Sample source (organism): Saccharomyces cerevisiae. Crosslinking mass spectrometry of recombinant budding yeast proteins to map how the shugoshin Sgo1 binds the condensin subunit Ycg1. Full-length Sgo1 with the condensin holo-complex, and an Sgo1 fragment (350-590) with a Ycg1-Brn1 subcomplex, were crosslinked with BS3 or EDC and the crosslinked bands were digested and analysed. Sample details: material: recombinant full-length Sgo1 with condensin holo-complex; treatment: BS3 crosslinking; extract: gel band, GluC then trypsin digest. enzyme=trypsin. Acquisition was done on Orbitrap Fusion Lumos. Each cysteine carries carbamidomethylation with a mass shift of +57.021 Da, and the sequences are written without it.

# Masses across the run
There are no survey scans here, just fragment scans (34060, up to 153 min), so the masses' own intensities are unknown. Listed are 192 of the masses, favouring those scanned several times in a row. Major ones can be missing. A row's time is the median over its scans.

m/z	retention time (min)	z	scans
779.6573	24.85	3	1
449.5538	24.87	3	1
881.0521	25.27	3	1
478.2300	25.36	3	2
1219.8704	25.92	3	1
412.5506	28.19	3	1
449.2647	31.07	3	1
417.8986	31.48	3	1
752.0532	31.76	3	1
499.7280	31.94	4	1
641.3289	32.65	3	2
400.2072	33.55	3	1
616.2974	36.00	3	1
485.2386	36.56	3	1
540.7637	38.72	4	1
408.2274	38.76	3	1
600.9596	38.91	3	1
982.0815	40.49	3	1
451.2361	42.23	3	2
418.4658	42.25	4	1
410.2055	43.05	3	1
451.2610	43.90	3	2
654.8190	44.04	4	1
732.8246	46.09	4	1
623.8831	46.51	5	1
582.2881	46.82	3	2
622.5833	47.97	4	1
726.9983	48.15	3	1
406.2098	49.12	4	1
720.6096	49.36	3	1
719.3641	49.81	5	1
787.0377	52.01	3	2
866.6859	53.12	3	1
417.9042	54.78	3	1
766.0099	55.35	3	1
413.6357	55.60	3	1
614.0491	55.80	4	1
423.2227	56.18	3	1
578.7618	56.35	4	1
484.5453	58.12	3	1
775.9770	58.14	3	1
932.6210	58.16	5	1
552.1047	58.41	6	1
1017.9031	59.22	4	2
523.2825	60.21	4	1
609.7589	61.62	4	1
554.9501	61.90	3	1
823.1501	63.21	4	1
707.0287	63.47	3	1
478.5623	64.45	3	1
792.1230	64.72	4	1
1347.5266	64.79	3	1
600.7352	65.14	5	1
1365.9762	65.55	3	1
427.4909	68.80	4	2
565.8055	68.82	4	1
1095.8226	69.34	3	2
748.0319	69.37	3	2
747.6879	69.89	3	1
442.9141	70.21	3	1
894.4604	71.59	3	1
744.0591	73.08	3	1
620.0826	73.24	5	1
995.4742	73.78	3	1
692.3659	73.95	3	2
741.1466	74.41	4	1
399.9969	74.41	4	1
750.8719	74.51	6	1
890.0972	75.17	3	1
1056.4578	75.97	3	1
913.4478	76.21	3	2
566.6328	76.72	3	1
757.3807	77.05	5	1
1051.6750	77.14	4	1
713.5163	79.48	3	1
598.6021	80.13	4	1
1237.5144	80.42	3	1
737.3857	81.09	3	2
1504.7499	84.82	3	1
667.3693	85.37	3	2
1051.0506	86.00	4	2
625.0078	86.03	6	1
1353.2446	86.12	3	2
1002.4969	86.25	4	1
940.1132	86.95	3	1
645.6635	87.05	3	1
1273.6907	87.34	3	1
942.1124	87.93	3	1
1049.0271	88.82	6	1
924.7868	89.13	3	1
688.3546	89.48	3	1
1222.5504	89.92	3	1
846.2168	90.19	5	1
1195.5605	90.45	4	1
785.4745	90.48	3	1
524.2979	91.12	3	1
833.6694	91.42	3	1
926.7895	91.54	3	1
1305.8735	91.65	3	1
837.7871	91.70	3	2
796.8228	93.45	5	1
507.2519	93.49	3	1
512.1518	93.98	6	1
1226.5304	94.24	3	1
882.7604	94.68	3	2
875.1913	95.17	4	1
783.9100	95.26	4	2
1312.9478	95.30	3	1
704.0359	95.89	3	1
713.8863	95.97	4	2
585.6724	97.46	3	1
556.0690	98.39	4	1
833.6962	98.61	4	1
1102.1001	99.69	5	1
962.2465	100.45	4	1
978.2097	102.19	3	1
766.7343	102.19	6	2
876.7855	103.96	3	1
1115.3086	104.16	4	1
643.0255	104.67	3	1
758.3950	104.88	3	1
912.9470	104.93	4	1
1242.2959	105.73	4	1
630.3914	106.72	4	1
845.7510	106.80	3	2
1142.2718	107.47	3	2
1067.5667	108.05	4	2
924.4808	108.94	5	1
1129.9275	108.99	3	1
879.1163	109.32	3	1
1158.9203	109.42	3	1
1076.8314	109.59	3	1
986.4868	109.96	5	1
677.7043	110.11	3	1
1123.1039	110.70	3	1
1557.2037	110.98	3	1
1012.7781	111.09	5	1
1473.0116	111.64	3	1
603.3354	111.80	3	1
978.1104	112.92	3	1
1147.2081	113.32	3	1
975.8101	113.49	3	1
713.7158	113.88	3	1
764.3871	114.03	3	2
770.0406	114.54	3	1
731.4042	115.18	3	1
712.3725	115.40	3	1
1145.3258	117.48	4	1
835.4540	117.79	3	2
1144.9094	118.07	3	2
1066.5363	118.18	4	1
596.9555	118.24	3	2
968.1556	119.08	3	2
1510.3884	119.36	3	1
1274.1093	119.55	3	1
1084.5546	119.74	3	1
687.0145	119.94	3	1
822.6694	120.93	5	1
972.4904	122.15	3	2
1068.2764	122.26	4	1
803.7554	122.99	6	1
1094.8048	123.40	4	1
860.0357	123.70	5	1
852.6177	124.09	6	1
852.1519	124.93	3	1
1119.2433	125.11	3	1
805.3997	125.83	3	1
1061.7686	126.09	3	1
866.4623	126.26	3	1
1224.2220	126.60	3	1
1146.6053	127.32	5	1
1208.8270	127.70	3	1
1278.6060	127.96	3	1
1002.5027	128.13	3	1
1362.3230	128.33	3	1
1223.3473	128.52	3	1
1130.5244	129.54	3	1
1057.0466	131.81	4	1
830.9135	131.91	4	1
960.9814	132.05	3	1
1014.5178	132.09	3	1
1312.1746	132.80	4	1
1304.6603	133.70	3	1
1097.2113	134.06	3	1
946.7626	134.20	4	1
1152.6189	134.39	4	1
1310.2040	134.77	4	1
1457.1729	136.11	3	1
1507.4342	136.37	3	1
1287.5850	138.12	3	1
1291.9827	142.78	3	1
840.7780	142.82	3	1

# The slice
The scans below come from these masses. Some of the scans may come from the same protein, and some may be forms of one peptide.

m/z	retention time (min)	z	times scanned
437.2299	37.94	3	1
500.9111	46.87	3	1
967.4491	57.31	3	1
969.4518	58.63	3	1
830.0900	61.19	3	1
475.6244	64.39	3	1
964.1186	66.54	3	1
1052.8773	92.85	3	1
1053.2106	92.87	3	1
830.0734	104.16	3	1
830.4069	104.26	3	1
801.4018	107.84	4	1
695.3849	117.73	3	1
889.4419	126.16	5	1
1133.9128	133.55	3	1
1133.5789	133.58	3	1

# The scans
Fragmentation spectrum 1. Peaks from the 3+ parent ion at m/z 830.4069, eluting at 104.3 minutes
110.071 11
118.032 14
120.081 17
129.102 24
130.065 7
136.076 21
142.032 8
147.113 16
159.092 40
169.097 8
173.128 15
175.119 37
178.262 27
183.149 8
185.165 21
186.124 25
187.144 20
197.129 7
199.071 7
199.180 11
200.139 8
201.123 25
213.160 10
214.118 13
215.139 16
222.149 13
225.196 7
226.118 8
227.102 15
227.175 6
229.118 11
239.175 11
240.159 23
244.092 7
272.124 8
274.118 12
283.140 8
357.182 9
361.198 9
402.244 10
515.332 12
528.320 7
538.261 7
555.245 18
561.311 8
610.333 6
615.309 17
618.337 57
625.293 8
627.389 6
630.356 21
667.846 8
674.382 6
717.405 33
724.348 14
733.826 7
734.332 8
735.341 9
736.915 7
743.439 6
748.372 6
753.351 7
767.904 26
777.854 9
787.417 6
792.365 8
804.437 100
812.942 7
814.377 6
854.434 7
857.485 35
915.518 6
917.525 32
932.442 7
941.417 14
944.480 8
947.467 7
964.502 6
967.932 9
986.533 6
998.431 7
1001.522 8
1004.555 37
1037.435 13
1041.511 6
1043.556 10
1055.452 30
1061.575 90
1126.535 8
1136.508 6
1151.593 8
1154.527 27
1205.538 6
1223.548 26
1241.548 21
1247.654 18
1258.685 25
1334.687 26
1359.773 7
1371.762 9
Assignments:
110.071 imm H
159.092 imm W
173.128 int SI-CO
175.119 y1
199.071 b2-H2O
201.123 int SI
214.118 int GGV
274.118 int SW
538.261 b5
561.311 y4
618.337 y5
625.293 b6
667.846 y12(2+)
717.405 y6
733.826 b15-H2O(2+)
734.332 b15-H2O(2+) M+1
735.341 b7-H2O
753.351 b7
787.417 y7-NH3
792.365 b8-H2O
804.437 y7
917.525 y8
941.417 b9
986.533 y9-H2O
998.431 b10
1004.555 y9
1037.435 b11-H2O
1043.556 y10-H2O
1055.452 b11
1061.575 y10
1126.535 a12
1136.508 b12-H2O
1154.527 b12
1223.548 b13-H2O
1241.548 b13
1247.654 y11
1334.687 y12
Call: ESIAHSQGMGGVSWGSISVGSWLR at M+1 (confident, 99%)

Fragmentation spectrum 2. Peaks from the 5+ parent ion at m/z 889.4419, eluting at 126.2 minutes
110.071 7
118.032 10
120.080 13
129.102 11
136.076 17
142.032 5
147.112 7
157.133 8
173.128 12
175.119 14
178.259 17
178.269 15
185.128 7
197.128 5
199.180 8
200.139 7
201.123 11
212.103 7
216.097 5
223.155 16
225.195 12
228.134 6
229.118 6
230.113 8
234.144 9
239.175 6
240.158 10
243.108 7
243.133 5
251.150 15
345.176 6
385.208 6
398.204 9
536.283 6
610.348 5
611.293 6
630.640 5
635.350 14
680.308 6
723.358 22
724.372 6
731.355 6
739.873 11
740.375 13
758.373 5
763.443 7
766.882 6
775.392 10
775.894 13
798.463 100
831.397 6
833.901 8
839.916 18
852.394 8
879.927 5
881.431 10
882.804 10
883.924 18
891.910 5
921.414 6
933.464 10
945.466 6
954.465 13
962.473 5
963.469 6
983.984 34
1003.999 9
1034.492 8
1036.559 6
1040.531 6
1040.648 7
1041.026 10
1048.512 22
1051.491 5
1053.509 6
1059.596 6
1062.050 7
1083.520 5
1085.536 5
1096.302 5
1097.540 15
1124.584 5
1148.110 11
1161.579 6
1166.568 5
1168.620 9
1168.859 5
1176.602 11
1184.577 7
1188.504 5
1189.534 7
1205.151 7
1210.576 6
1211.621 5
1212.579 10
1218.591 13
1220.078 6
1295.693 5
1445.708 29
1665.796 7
Assignments: no assignments
Call: no peptide assigned

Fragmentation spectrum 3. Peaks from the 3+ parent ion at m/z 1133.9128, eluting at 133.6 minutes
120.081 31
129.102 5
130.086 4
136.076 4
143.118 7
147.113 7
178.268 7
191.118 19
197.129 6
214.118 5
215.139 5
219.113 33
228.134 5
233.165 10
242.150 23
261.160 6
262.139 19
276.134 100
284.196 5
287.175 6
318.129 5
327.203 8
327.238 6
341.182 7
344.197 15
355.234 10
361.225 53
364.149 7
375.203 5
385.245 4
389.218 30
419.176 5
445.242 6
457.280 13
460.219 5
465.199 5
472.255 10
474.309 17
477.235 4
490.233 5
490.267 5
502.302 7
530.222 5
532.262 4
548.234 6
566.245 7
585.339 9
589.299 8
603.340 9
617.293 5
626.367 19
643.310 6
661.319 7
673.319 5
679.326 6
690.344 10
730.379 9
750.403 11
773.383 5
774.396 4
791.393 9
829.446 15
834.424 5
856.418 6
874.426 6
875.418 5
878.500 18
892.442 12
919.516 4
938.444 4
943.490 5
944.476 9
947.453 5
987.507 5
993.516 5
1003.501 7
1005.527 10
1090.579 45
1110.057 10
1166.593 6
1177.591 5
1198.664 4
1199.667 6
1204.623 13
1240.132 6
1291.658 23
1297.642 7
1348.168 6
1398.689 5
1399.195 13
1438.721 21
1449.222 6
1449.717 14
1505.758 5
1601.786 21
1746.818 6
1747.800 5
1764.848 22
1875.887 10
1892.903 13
Assignments:
120.081 imm F
129.102 y1-H2O
130.086 y1-NH3
136.076 imm Y
147.113 y1
191.118 a2
197.129 int LT-H2O
214.118 int NV
215.139 int LT
219.113 b2
228.134 int IN
233.165 int FI-CO
242.150 int IQ
261.160 int FI
262.139 y2
276.134 b3
284.196 int GLL
318.129 int TTD
327.203 int INV
341.182 int PDK
355.234 int AGLL
361.225 a4
364.149 int TDF
375.203 int FIN
385.245 int GLLT
389.218 b4
419.176 int TTTD
465.199 int TTDF
474.309 a5
477.235 int TDFI
490.233 int DFIN
502.302 b5
585.339 b6-H2O
617.293 int PDKFE
730.379 int PDKFEL
750.403 y6
878.500 y7
938.444 y15-NH3(2+)
993.516 y8
1003.501 y16(2+)
1090.579 y9
1110.057 y18(2+)
1166.593 y19(2+)
1204.623 y10
1240.132 y20(2+)
1291.658 y11
1297.642 y21(2+)
1348.168 y22(2+)
1398.689 b24(2+)
1399.195 b24(2+) M+1
1438.721 y12
1449.222 y24(2+)
1449.717 y24(2+) M+1
1505.758 y25(2+)
1601.786 y13
1764.848 y14
1875.887 y15-NH3
1892.903 y15
Call: FAGLLTTTDFINVIQYYFSNPDKFELVDK at M+1 (confident, 99%)

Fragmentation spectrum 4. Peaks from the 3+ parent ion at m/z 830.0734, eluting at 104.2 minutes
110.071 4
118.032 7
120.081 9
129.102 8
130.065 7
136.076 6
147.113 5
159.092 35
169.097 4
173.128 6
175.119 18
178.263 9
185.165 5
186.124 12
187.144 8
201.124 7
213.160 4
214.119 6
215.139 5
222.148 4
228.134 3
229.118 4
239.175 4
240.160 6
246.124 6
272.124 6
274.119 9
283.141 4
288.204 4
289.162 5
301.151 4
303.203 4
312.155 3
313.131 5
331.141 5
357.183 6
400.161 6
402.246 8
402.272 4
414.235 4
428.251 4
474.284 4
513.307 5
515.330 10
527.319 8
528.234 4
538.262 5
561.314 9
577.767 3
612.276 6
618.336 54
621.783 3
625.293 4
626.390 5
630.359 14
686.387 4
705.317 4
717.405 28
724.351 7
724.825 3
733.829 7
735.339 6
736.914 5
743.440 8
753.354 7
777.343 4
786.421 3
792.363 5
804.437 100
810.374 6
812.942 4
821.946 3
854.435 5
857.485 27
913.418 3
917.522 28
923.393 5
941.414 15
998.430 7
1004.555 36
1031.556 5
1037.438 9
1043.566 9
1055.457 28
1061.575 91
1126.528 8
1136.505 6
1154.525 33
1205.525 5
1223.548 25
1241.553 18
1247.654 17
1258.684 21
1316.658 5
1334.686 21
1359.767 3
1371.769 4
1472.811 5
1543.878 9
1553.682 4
Assignments:
110.071 imm H
159.092 imm W
173.128 int SI-CO
175.119 y1
201.124 int SI
214.119 int GGV
246.124 int SW-CO
274.119 int SW
288.204 y2
301.151 int GGVS
312.155 b3-H2O
313.131 int SWG-H2O
331.141 int SWG
474.284 y3
528.234 b11(2+)
538.262 b5
561.314 y4
577.767 b12(2+)
612.276 b13-H2O(2+)
618.336 y5
625.293 b6
705.317 b14-H2O(2+)
717.405 y6
733.829 b15-H2O(2+)
735.339 b7-H2O
753.354 b7
777.343 b16-H2O(2+)
786.421 y7-H2O
792.363 b8-H2O
804.437 y7
810.374 b8
913.418 a9
917.522 y8
941.414 b9
998.430 b10
1004.555 y9
1037.438 b11-H2O
1043.566 y10-H2O
1055.457 b11
1061.575 y10
1126.528 a12
1154.525 b12
1223.548 b13-H2O
1241.553 b13
1247.654 y11
1334.686 y12
1553.682 b16-H2O
Call: ESIAHSQGMGGVSWGSISVGSWLR (confident, 99%)

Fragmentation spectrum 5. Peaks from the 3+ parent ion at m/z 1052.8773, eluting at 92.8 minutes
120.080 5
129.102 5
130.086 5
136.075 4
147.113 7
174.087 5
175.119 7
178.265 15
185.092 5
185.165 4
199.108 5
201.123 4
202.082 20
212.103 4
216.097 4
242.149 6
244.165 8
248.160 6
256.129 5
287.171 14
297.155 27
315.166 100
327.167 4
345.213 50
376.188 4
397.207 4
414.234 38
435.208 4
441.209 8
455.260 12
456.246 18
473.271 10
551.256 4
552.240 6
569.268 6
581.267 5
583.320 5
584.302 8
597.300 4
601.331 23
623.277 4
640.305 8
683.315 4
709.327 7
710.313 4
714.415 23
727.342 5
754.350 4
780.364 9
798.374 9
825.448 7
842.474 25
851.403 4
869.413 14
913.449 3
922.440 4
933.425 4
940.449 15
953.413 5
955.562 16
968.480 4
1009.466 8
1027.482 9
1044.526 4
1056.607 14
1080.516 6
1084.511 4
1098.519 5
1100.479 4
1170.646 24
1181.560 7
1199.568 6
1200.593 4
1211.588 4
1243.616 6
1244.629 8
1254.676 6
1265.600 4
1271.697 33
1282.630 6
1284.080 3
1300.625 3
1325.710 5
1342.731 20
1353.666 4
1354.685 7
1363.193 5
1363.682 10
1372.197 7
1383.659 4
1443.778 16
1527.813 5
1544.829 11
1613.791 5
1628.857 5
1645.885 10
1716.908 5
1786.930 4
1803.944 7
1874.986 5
Assignments:
129.102 y1-H2O
130.086 y1-NH3
147.113 y1
174.087 a2
199.108 int PT
201.123 int SI
202.082 b2
216.097 int TN
242.149 int LQ
248.160 y2
256.129 int PAS
287.171 a3
297.155 b3-H2O
315.166 b3
327.167 int QPT
345.213 y3
397.207 b4-NH3
414.234 b4
441.209 int PASAN
455.260 y4-H2O
456.246 y4-NH3
473.271 y4
583.320 y5-H2O
584.302 y5-NH3
601.331 y5
714.415 y6
825.448 y7-NH3
842.474 y7
955.562 y8
1056.607 y9
1170.646 y10
1200.593 y25-NH3(2+)
1244.629 y26(2+)
1254.676 y11-NH3
1265.600 b15-NH3
1271.697 y11
1282.630 b15
1325.710 y12-NH3
1342.731 y12
1353.666 b16
1363.193 y29-H2O(2+)
1363.682 y29-NH3(2+)
1372.197 y29(2+)
1443.778 y13
1527.813 y14-NH3
1544.829 y14
1628.857 y15-NH3
1645.885 y15
1716.908 y16
1786.930 y17-NH3
1803.944 y17
1874.986 y18
Call: NSIVPASANGAASAAASATTTATNTLQIQQPTK (confident, 99%)

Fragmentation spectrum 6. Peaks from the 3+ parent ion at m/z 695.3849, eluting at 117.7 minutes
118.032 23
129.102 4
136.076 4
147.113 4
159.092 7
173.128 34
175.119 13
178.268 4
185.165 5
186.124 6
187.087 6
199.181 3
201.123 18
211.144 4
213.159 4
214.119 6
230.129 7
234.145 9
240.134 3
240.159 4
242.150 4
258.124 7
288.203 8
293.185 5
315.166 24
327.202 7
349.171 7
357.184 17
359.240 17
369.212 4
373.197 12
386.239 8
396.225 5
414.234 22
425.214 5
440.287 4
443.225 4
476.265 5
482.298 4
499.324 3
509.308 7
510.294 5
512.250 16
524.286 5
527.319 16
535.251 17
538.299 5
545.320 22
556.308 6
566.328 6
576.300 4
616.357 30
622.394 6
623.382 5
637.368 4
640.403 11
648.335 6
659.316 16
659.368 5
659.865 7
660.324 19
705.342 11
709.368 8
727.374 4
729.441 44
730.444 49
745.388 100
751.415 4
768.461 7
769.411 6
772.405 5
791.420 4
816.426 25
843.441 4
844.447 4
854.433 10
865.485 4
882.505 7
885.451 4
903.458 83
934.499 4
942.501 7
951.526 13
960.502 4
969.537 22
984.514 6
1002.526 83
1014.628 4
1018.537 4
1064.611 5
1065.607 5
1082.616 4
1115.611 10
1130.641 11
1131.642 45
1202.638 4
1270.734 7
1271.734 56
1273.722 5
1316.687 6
Assignments:
129.102 y1-H2O
147.113 y1
159.092 imm W
173.128 a2
185.165 int VL-CO
186.124 int NV-CO
201.123 b2
211.144 int PL
213.159 int VL
214.119 int NV
234.145 y2
242.150 int LQ
315.166 b3
327.202 int LNV
349.171 y3
369.212 int SAPL
373.197 y6(2+)
386.239 a4
396.225 b4-H2O
414.234 b4
440.287 int LNVL
443.225 y8-H2O(2+)
499.324 a5
509.308 b5-H2O
510.294 b5-NH3
512.250 int PLWD
527.319 b5
535.251 y4
622.394 b6-H2O
623.382 b6-NH3
640.403 b6
648.335 y5
727.374 y6-H2O
745.388 y6
768.461 b7
816.426 y7
865.485 b8-NH3
882.505 b8
885.451 y8-H2O
903.458 y8
951.526 b9-H2O
969.537 b9
984.514 y9-H2O
1002.526 y9
1064.611 b10-H2O
1065.607 b10-H2O M+1
1082.616 b10
1115.611 y10
1202.638 y11
1316.687 y12
Call: SLNVLLQNSIVSAPLWDSK (confident, 99%)

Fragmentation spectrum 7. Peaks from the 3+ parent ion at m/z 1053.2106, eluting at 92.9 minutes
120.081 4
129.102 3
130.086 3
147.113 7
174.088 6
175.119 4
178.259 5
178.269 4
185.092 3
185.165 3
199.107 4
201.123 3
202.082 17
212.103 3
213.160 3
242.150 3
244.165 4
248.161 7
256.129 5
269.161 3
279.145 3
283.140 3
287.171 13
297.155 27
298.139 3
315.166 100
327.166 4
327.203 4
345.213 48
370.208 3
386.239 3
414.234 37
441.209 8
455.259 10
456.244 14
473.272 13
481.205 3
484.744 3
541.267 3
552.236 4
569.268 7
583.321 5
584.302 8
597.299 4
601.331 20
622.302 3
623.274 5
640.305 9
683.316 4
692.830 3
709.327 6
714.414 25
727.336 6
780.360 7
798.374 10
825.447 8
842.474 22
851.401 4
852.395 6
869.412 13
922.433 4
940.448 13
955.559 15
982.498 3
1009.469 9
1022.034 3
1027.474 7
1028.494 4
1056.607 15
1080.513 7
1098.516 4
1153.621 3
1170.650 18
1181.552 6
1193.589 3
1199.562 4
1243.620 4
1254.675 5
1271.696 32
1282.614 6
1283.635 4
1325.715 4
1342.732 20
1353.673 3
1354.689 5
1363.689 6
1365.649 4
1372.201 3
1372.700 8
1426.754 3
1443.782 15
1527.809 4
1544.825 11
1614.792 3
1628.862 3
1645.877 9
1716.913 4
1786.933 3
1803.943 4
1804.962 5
Assignments:
129.102 y1-H2O
130.086 y1-NH3
147.113 y1
174.088 a2
185.165 int IV-CO
199.107 int PT
201.123 int SI
202.082 b2
213.160 int IV
242.150 int LQ
248.161 y2
256.129 int PAS
287.171 a3
297.155 b3-H2O
298.139 b3-NH3
315.166 b3
327.166 int QPT
327.203 y3-H2O
345.213 y3
370.208 int QIQ
386.239 a4
414.234 b4
441.209 int PASAN
455.259 y4-H2O
456.244 y4-NH3
473.272 y4
583.321 y5-H2O
584.302 y5-NH3
601.331 y5
714.414 y6
825.447 y7-NH3
842.474 y7
955.559 y8
982.498 b11
1056.607 y9
1153.621 y10-NH3
1170.650 y10
1193.589 b14-H2O
1254.675 y11-NH3
1271.696 y11
1325.715 y12-NH3
1342.732 y12
1353.673 b16
1363.689 y29-NH3(2+)
1372.201 y29(2+)
1372.700 y29(2+) M+1
1426.754 y13-NH3
1443.782 y13
1527.809 y14-NH3
1544.825 y14
1628.862 y15-NH3
1645.877 y15
1716.913 y16
1786.933 y17-NH3
1803.943 y17
1804.962 y17 M+1
Call: NSIVPASANGAASAAASATTTATNTLQIQQPTK at M+1 (confident, 99%)

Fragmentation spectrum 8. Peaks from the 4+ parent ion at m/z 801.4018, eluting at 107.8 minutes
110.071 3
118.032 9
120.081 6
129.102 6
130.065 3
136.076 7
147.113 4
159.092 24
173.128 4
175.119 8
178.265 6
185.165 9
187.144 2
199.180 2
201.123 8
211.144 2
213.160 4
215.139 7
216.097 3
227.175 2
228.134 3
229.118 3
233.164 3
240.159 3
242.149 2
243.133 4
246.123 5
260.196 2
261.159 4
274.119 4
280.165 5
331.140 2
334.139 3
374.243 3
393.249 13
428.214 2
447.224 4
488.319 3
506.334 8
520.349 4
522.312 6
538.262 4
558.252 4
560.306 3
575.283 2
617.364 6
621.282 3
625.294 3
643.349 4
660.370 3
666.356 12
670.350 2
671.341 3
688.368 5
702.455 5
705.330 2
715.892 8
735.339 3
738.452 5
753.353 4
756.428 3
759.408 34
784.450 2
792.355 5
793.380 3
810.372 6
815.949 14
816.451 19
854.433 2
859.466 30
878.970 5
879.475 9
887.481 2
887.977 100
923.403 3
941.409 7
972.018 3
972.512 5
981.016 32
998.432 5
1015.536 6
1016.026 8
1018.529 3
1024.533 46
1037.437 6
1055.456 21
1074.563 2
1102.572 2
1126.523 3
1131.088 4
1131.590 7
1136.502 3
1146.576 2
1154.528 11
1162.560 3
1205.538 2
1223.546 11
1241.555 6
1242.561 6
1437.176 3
Assignments:
110.071 imm H
159.092 imm W
173.128 int SI-CO
175.119 y1
199.180 int II-CO
201.123 int SI
215.139 int EI-CO
216.097 int SQ
227.175 int II
243.133 int EI
246.123 int SW-CO
274.119 int SW
331.140 int SWG
488.319 y4
538.262 b5
617.364 y5
621.282 b13(2+)
625.294 b6
666.356 y11(2+)
715.892 y12(2+)
735.339 b7-H2O
753.353 b7
759.408 y13(2+)
810.372 b8
815.949 y14(2+)
816.451 y14(2+) M+1
859.466 y15(2+)
878.970 y16-H2O(2+)
879.475 y16-H2O(2+) M+1
887.977 y16(2+)
923.403 b9-H2O
941.409 b9
972.018 y17-H2O(2+)
972.512 y17-NH3(2+)
981.016 y17(2+)
998.432 b10
1015.536 y18-H2O(2+)
1016.026 y18-NH3(2+)
1024.533 y18(2+)
1037.437 b11-H2O
1055.456 b11
1102.572 y20(2+)
1131.088 y21(2+)
1131.590 y21(2+) M+1
1154.528 b12
1223.546 b13-H2O
1241.555 b13
1242.561 b13 M+1
Call: ESIAHSQGMGGVSWGSISVGSWLRDEIISR at M+1 (confident, 98%)

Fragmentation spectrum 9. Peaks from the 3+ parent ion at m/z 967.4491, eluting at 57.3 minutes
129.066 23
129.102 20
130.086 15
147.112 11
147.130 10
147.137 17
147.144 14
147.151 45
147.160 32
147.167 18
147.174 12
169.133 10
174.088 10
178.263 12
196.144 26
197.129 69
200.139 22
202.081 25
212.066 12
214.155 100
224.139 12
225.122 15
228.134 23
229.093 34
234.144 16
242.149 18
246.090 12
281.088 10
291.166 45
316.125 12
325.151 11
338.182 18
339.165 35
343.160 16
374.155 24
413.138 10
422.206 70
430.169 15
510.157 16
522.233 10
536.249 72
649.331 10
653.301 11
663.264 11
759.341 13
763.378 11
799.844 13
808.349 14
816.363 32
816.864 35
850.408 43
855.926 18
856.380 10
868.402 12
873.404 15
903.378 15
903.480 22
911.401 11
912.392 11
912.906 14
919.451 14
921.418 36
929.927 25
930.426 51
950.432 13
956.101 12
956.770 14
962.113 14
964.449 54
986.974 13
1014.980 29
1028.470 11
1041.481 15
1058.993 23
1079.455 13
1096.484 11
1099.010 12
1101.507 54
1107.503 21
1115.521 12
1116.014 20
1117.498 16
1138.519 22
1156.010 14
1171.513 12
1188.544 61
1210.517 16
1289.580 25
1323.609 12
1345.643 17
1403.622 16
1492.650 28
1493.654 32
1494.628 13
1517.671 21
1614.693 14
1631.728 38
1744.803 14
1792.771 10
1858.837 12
Assignments:
129.102 y1-H2O
130.086 y1-NH3
147.112 y1
174.088 int NS-CO
200.139 int IN-CO
202.081 int NS
214.155 a2
224.139 b2-H2O
225.122 b2-NH3
228.134 int IN
229.093 int NN
234.144 y2
242.149 b2
246.090 int NM
291.166 y3
316.125 int NSN
338.182 b3-H2O
339.165 b3-NH3
422.206 y4
430.169 int NSNN
536.249 y5
649.331 y6
653.301 b6-H2O
759.341 y14(2+)
763.378 y7
816.363 y15(2+)
816.864 y15(2+) M+1
850.408 y8
911.401 b9-H2O
921.418 y17-NH3(2+)
929.927 y17(2+)
930.426 y17(2+) M+1
964.449 y9
1014.980 y19(2+)
1101.507 y10
1115.521 y21(2+)
1116.014 y21(2+) M+1
1117.498 b21-H2O(2+)
1138.519 b11-H2O
1171.513 y11-NH3
1188.544 y11
1289.580 y12
1403.622 y13
1517.671 y14
1614.693 y15-NH3
1631.728 y15
1744.803 y16
1858.837 y17
Call: QINSNNNSGININNNTSHNSNINMGSK (confident, 99%)

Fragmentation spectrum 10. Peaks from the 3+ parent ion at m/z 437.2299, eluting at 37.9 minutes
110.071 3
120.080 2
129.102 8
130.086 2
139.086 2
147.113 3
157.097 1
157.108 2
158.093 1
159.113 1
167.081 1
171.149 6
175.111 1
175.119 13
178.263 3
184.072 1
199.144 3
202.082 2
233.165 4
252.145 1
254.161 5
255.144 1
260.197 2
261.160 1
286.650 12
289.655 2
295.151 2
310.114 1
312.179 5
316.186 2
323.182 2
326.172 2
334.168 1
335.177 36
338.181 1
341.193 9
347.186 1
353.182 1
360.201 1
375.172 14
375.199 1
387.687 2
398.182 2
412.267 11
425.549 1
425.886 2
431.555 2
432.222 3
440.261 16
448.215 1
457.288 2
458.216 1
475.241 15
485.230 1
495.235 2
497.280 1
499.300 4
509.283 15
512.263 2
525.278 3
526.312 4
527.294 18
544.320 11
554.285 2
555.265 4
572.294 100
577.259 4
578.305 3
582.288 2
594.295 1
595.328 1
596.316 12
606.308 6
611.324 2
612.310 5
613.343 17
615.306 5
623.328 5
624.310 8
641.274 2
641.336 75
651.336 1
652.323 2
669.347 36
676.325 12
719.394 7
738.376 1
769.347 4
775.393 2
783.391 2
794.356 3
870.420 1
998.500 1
Assignments:
110.071 imm H
157.108 y1-H2O
158.093 y1-NH3
175.119 y1
184.072 int SN-H2O
202.082 int SN
254.161 b2
255.144 b5-H2O(2+)
286.650 y4(2+)
295.151 y2-NH3
312.179 y2
323.182 b3-H2O
335.177 y5(2+)
341.193 b3
398.182 int PYH
412.267 a4
431.555 prec-NH3(3+)
440.261 b4
458.216 y3-NH3
475.241 y3
495.235 int PPYH
499.300 a5
509.283 b5-H2O
527.294 b5
554.285 y4-H2O
555.265 y4-NH3
572.294 y4
582.288 int PSVSNP
613.343 a6
623.328 b6-H2O
624.310 b6-NH3
641.336 b6
652.323 y5-NH3
669.347 y5
783.391 y6
870.420 y7
998.500 b9
Call: RPSVSNPPYHR (confident, 99%)

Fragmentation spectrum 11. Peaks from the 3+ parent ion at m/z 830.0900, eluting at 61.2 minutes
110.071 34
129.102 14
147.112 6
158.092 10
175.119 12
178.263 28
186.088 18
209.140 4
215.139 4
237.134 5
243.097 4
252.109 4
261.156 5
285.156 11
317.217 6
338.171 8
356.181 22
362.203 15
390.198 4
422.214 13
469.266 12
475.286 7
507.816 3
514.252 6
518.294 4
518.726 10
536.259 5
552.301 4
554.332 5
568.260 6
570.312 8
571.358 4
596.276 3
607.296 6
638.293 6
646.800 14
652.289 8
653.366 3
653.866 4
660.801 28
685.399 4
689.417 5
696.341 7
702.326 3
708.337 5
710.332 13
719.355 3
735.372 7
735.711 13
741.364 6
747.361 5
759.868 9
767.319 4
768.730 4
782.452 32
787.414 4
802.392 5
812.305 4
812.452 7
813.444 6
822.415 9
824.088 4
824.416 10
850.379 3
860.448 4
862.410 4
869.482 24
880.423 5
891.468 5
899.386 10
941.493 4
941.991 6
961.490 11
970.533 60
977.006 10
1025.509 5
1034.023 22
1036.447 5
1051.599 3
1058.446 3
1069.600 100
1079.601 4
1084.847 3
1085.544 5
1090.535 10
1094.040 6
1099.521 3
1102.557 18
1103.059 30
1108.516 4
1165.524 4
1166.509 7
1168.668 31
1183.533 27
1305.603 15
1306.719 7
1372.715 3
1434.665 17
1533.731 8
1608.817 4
Assignments:
110.071 imm H
158.092 a2
175.119 y1
186.088 b2
209.140 int VH-CO
237.134 int VH
252.109 int HN
285.156 b3
422.214 b4
536.259 b5
554.332 y5-NH3
571.358 y5
607.296 b6
652.289 b13-NH3(2+)
653.366 y12(2+)
653.866 y12(2+) M+1
660.801 b13(2+)
685.399 y6
708.337 b7
710.332 b14(2+)
735.372 y21(3+)
735.711 y21(3+) M+1
759.868 b15(2+)
782.452 y7
824.088 prec-H2O(3+)
824.416 prec-NH3(3+)
862.410 b9-H2O
869.482 y8
880.423 b9
941.493 y18(2+)
941.991 y18(2+) M+1
970.533 y9
977.006 y19(2+)
1025.509 y20-NH3(2+)
1034.023 y20(2+)
1051.599 y10-H2O
1069.600 y10
1094.040 y21-NH3(2+)
1099.521 b22-NH3(2+)
1102.557 y21(2+)
1103.059 y21(2+) M+1
1165.524 b12-H2O
1166.509 b12-NH3
1168.668 y11
1183.533 b12
Call: NAVHNATTATSDHVVTSPNPLSVR (confident, 99%)

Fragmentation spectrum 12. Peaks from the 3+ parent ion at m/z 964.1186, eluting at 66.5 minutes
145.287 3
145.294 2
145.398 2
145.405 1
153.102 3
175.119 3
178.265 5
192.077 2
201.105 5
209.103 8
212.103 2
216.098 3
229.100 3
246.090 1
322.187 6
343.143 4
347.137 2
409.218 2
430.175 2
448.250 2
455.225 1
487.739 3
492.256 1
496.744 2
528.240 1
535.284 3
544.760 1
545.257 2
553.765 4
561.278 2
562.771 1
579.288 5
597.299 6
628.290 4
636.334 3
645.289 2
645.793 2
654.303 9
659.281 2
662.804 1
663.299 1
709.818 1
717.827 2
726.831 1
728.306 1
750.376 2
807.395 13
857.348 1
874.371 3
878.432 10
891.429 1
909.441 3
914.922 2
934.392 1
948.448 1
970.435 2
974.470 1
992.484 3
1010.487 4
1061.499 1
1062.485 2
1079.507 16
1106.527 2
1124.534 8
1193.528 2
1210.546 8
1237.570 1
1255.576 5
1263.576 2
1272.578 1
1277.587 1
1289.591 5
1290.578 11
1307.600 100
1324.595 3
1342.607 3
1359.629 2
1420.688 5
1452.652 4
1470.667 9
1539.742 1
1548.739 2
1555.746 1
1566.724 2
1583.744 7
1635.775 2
Assignments:
175.119 y1
201.105 int PM-CO
209.103 b2
212.103 int PN
216.098 int NT
229.100 int PM
246.090 int NM
322.187 b3
343.143 int PMN
347.137 int TNM
409.218 b4
430.175 int PMNS
448.250 y4
455.225 b9(2+)
492.256 b5-H2O
496.744 b10-H2O(2+)
528.240 int PNTTN
535.284 y5
553.765 b11-H2O(2+)
562.771 b11(2+)
579.288 b6-H2O
597.299 b6
628.290 b12(2+)
636.334 y6
645.793 y13-NH3(2+)
654.303 y13(2+)
659.281 int PNTTNM
662.804 b13-H2O(2+)
663.299 b13-NH3(2+)
726.831 b14-H2O(2+)
750.376 y7
807.395 y8
878.432 y9
891.429 b9-H2O
909.441 b9
992.484 b10-H2O
1010.487 b10
1061.499 y11-H2O
1062.485 y11-NH3
1079.507 y11
1106.527 b11-H2O
1124.534 b11
1193.528 y12-NH3
1210.546 y12
1237.570 b12-H2O
1255.576 b12
1289.591 y13-H2O
1290.578 y13-NH3
1307.600 y13
1324.595 b13-H2O
1342.607 b13
1420.688 y14
1452.652 b14-H2O
1470.667 b14
1548.739 y15
1555.746 a15
1566.724 b15-NH3
1583.744 b15
1635.775 y16
Call: AHISTSPNTTNMSQIPMNSAGNTSSSVR (confident, 99%)

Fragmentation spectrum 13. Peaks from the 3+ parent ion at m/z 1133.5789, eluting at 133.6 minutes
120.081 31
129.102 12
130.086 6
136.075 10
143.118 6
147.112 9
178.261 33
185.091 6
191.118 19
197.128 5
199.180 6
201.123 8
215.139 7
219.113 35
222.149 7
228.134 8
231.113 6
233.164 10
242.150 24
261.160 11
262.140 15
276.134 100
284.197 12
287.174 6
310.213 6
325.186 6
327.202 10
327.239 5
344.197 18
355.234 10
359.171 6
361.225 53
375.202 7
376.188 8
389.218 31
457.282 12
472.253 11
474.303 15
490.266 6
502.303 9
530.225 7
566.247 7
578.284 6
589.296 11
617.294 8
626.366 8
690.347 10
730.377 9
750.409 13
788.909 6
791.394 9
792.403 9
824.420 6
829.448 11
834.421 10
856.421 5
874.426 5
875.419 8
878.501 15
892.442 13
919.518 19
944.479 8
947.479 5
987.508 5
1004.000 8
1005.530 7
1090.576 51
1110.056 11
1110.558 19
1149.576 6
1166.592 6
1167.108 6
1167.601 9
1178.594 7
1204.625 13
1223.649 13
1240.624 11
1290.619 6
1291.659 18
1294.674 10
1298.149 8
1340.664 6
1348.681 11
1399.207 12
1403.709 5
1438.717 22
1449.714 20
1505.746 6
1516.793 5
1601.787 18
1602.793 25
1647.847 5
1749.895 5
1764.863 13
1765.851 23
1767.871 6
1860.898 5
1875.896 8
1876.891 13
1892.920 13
Assignments:
120.081 imm F
129.102 y1-H2O
130.086 y1-NH3
136.075 imm Y
147.112 y1
191.118 a2
219.113 b2
242.150 int AGL
262.140 y2
276.134 b3
284.197 int GLL
327.202 int INV
355.234 int AGLL
361.225 a4
375.202 int FIN
376.188 int DFI
389.218 b4
502.303 b5
617.294 int PDKFE
730.377 int PDKFEL
750.409 y6
792.403 y13-H2O(2+)
874.426 y14-NH3(2+)
878.501 y7
1090.576 y9
1110.056 y18(2+)
1110.558 y18(2+) M+1
1166.592 y19(2+)
1204.625 y10
1291.659 y11
1294.674 b12
1438.717 y12
1505.746 y25(2+)
1601.787 y13
1602.793 y13 M+1
1764.863 y14
1875.896 y15-NH3
1876.891 y15-NH3 M+1
1892.920 y15
Call: FAGLLTTTDFINVIQYYFSNPDKFELVDK (confident, 99%)

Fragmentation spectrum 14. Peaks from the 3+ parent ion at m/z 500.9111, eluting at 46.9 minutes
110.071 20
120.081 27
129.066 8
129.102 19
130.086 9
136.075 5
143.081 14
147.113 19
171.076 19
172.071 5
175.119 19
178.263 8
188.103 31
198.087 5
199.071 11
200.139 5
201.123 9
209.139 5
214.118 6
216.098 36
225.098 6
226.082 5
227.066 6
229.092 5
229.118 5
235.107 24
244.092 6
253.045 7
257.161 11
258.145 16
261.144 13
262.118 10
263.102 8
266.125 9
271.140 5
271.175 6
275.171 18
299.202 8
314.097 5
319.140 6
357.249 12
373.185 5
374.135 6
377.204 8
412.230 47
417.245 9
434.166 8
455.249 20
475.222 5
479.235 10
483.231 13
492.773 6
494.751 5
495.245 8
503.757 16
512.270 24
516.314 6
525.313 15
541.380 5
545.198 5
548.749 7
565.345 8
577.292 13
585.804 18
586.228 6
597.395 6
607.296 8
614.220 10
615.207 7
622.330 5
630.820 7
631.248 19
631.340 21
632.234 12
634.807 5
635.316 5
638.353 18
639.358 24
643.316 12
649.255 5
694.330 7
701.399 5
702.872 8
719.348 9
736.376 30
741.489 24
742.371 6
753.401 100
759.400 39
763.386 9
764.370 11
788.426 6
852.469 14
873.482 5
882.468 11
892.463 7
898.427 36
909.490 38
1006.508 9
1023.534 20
Assignments:
110.071 imm H
120.081 imm F
129.102 y1-H2O
130.086 y1-NH3
147.113 y1
172.071 int NG
188.103 a2
198.087 b2-H2O
199.071 b2-NH3
214.118 int VN
216.098 b2
229.092 int NN
235.107 int DF-CO
257.161 y2-H2O
258.145 y2-NH3
262.118 int FN
263.102 int DF
266.125 int HQ
271.140 int NGV
275.171 y2
314.097 b3-NH3
319.140 int FNG
377.204 y6(2+)
412.230 y3
434.166 int DFNG
455.249 y8(2+)
479.235 int NNIH
503.757 y9-NH3(2+)
512.270 y9(2+)
525.313 y4
577.292 y10-NH3(2+)
585.804 y10(2+)
622.330 y5-NH3
631.248 b6-H2O
632.234 b6-NH3
634.807 y11-NH3(2+)
639.358 y5
643.316 y11(2+)
649.255 b6
736.376 y6-NH3
753.401 y6
852.469 y7
892.463 y8-NH3
909.490 y8
1006.508 y9-NH3
1023.534 y9
Call: NTDFNGVNNIHQK (confident, 99%)

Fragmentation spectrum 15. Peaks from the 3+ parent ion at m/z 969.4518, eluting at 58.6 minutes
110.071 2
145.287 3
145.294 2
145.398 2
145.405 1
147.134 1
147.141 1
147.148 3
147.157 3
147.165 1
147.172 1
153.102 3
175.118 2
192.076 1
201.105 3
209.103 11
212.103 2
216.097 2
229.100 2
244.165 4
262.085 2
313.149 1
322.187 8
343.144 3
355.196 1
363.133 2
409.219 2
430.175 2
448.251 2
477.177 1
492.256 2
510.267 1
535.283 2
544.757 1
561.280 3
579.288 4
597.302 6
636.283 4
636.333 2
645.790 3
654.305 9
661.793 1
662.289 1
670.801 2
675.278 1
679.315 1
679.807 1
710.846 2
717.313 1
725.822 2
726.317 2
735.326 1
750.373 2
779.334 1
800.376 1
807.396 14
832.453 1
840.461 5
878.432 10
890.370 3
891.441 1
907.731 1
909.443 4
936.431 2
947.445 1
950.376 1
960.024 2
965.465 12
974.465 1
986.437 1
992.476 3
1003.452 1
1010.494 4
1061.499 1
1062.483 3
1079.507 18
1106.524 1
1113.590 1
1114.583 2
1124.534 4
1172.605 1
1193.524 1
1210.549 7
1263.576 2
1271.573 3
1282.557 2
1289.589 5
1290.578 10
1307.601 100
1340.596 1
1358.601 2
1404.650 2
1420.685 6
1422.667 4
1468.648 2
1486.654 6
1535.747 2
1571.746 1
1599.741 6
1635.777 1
Against scan 12, the neutral mass is about 16.00 Da heavier. The peaks in common include scan 12's y8, y9, y11, y12, y13, y13(2+), y14 and y16. Shifted by that mass, divided by the ion's charge: that scan's b12 to 1271.573, b12(2+) to 636.283, b13 to 1358.601, b14 to 1486.654, b15 to 1599.741.
Assignments:
110.071 imm H
175.118 y1
201.105 int PM-CO
209.103 b2
212.103 int PN
216.097 int NT
229.100 int PM
262.085 int NM[Oxidation]
313.149 int PNT
322.187 b3
343.144 int PMN
363.133 int TNM[Oxidation]
409.219 b4
430.175 int PMNS
448.251 y4
477.177 int NM[Oxidation]SQ
492.256 b5-H2O
510.267 b5
535.283 y5
579.288 b6-H2O
597.302 b6
636.283 b12(2+)
636.333 y6
645.790 y13-NH3(2+)
654.305 y13(2+)
670.801 b13-H2O(2+)
675.278 int PNTTNM[Oxidation]
679.807 b13(2+)
710.846 y14(2+)
735.326 b14-NH3(2+)
750.373 y7
800.376 b15(2+)
807.396 y8
878.432 y9
909.443 b9
947.445 y10-H2O
965.465 y10
992.476 b10-H2O
1010.494 b10
1061.499 y11-H2O
1062.483 y11-NH3
1079.507 y11
1106.524 b11-H2O
1124.534 b11
1193.524 y12-NH3
1210.549 y12
1271.573 b12
1289.589 y13-H2O
1290.578 y13-NH3
1307.601 y13
1340.596 b13-H2O
1358.601 b13
1420.685 y14
1422.667 b14-CH4SO
1468.648 b14-H2O
1486.654 b14
1535.747 b15-CH4SO
1571.746 a15
1599.741 b15
1635.777 y16
Call: AHISTSPNTTNM[Oxidation]SQIPMNSAGNTSSSVR (confident, 99%)

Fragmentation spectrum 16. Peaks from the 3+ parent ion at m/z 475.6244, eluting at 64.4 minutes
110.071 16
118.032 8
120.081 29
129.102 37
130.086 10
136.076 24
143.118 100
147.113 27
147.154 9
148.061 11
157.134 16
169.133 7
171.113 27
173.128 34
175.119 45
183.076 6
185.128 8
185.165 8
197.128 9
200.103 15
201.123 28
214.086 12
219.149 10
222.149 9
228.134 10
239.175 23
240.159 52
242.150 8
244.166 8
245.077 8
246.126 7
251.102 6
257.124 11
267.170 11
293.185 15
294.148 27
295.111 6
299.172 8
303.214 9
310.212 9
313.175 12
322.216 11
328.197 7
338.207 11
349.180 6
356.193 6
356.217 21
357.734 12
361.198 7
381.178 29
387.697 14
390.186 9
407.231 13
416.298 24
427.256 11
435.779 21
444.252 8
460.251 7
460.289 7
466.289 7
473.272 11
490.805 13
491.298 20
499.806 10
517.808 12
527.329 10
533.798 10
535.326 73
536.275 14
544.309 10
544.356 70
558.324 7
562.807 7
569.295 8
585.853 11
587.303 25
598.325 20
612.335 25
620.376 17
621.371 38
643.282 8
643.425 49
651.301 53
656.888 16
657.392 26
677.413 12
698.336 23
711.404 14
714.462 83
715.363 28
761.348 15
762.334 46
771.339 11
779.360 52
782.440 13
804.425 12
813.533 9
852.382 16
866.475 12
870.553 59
Assignments:
129.102 y1-H2O
130.086 y1-NH3
147.113 y1
197.128 b2-H2O
244.166 y4(2+)
322.216 y5(2+)
357.734 y6(2+)
517.808 b10-NH3(2+)
643.425 y5
711.404 b7
714.462 y6
782.440 b8
Call: TLPLASQARILNK (unlikely, 25%)

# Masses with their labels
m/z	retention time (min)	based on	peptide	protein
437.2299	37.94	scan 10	RPSVSNPPYHR	SFP1
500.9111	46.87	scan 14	NTDFNGVNNIHQK	SFP1
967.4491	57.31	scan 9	QINSNNNSGININNNTSHNSNINMGSK	SFP1
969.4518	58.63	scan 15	AHISTSPNTTNM[Oxidation]SQIPMNSAGNTSSSVR	SFP1
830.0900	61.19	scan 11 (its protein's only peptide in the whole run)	NAVHNATTATSDHVVTSPNPLSVR	CAF130 (rests on one peptide)
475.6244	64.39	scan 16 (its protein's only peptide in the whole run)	TLPLASQARILNK (only a guess)	LYS5, if the peptide is right (rests on one peptide)
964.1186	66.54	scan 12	AHISTSPNTTNMSQIPMNSAGNTSSSVR	SFP1
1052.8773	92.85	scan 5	NSIVPASANGAASAAASATTTATNTLQIQQPTK	SFP1
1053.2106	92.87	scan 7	NSIVPASANGAASAAASATTTATNTLQIQQPTK at M+1	SFP1
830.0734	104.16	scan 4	ESIAHSQGMGGVSWGSISVGSWLR	SFP1
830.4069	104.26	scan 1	ESIAHSQGMGGVSWGSISVGSWLR at M+1	SFP1
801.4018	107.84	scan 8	ESIAHSQGMGGVSWGSISVGSWLRDEIISR at M+1	SFP1
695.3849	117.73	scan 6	SLNVLLQNSIVSAPLWDSK	SNF4
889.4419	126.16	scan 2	unknown	-
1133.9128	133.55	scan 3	FAGLLTTTDFINVIQYYFSNPDKFELVDK at M+1	SNF4
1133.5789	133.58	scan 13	FAGLLTTTDFINVIQYYFSNPDKFELVDK	SNF4

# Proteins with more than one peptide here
- Scans 1, 4, 5, 7, 8, 9, 10, 12, 14 and 15: 7 peptides of Transcription factor SFP1 (SFP1, P32432). These scans cover residues 59-71, 104-133, 135-178, 223-250 and 411-437 of its 683 residues.
- Scans 3, 6 and 13: 2 peptides of 5'-AMP-activated protein kinase subunit gamma (SNF4, P12904). These scans cover residues 53-71 and 75-103 of its 322 residues.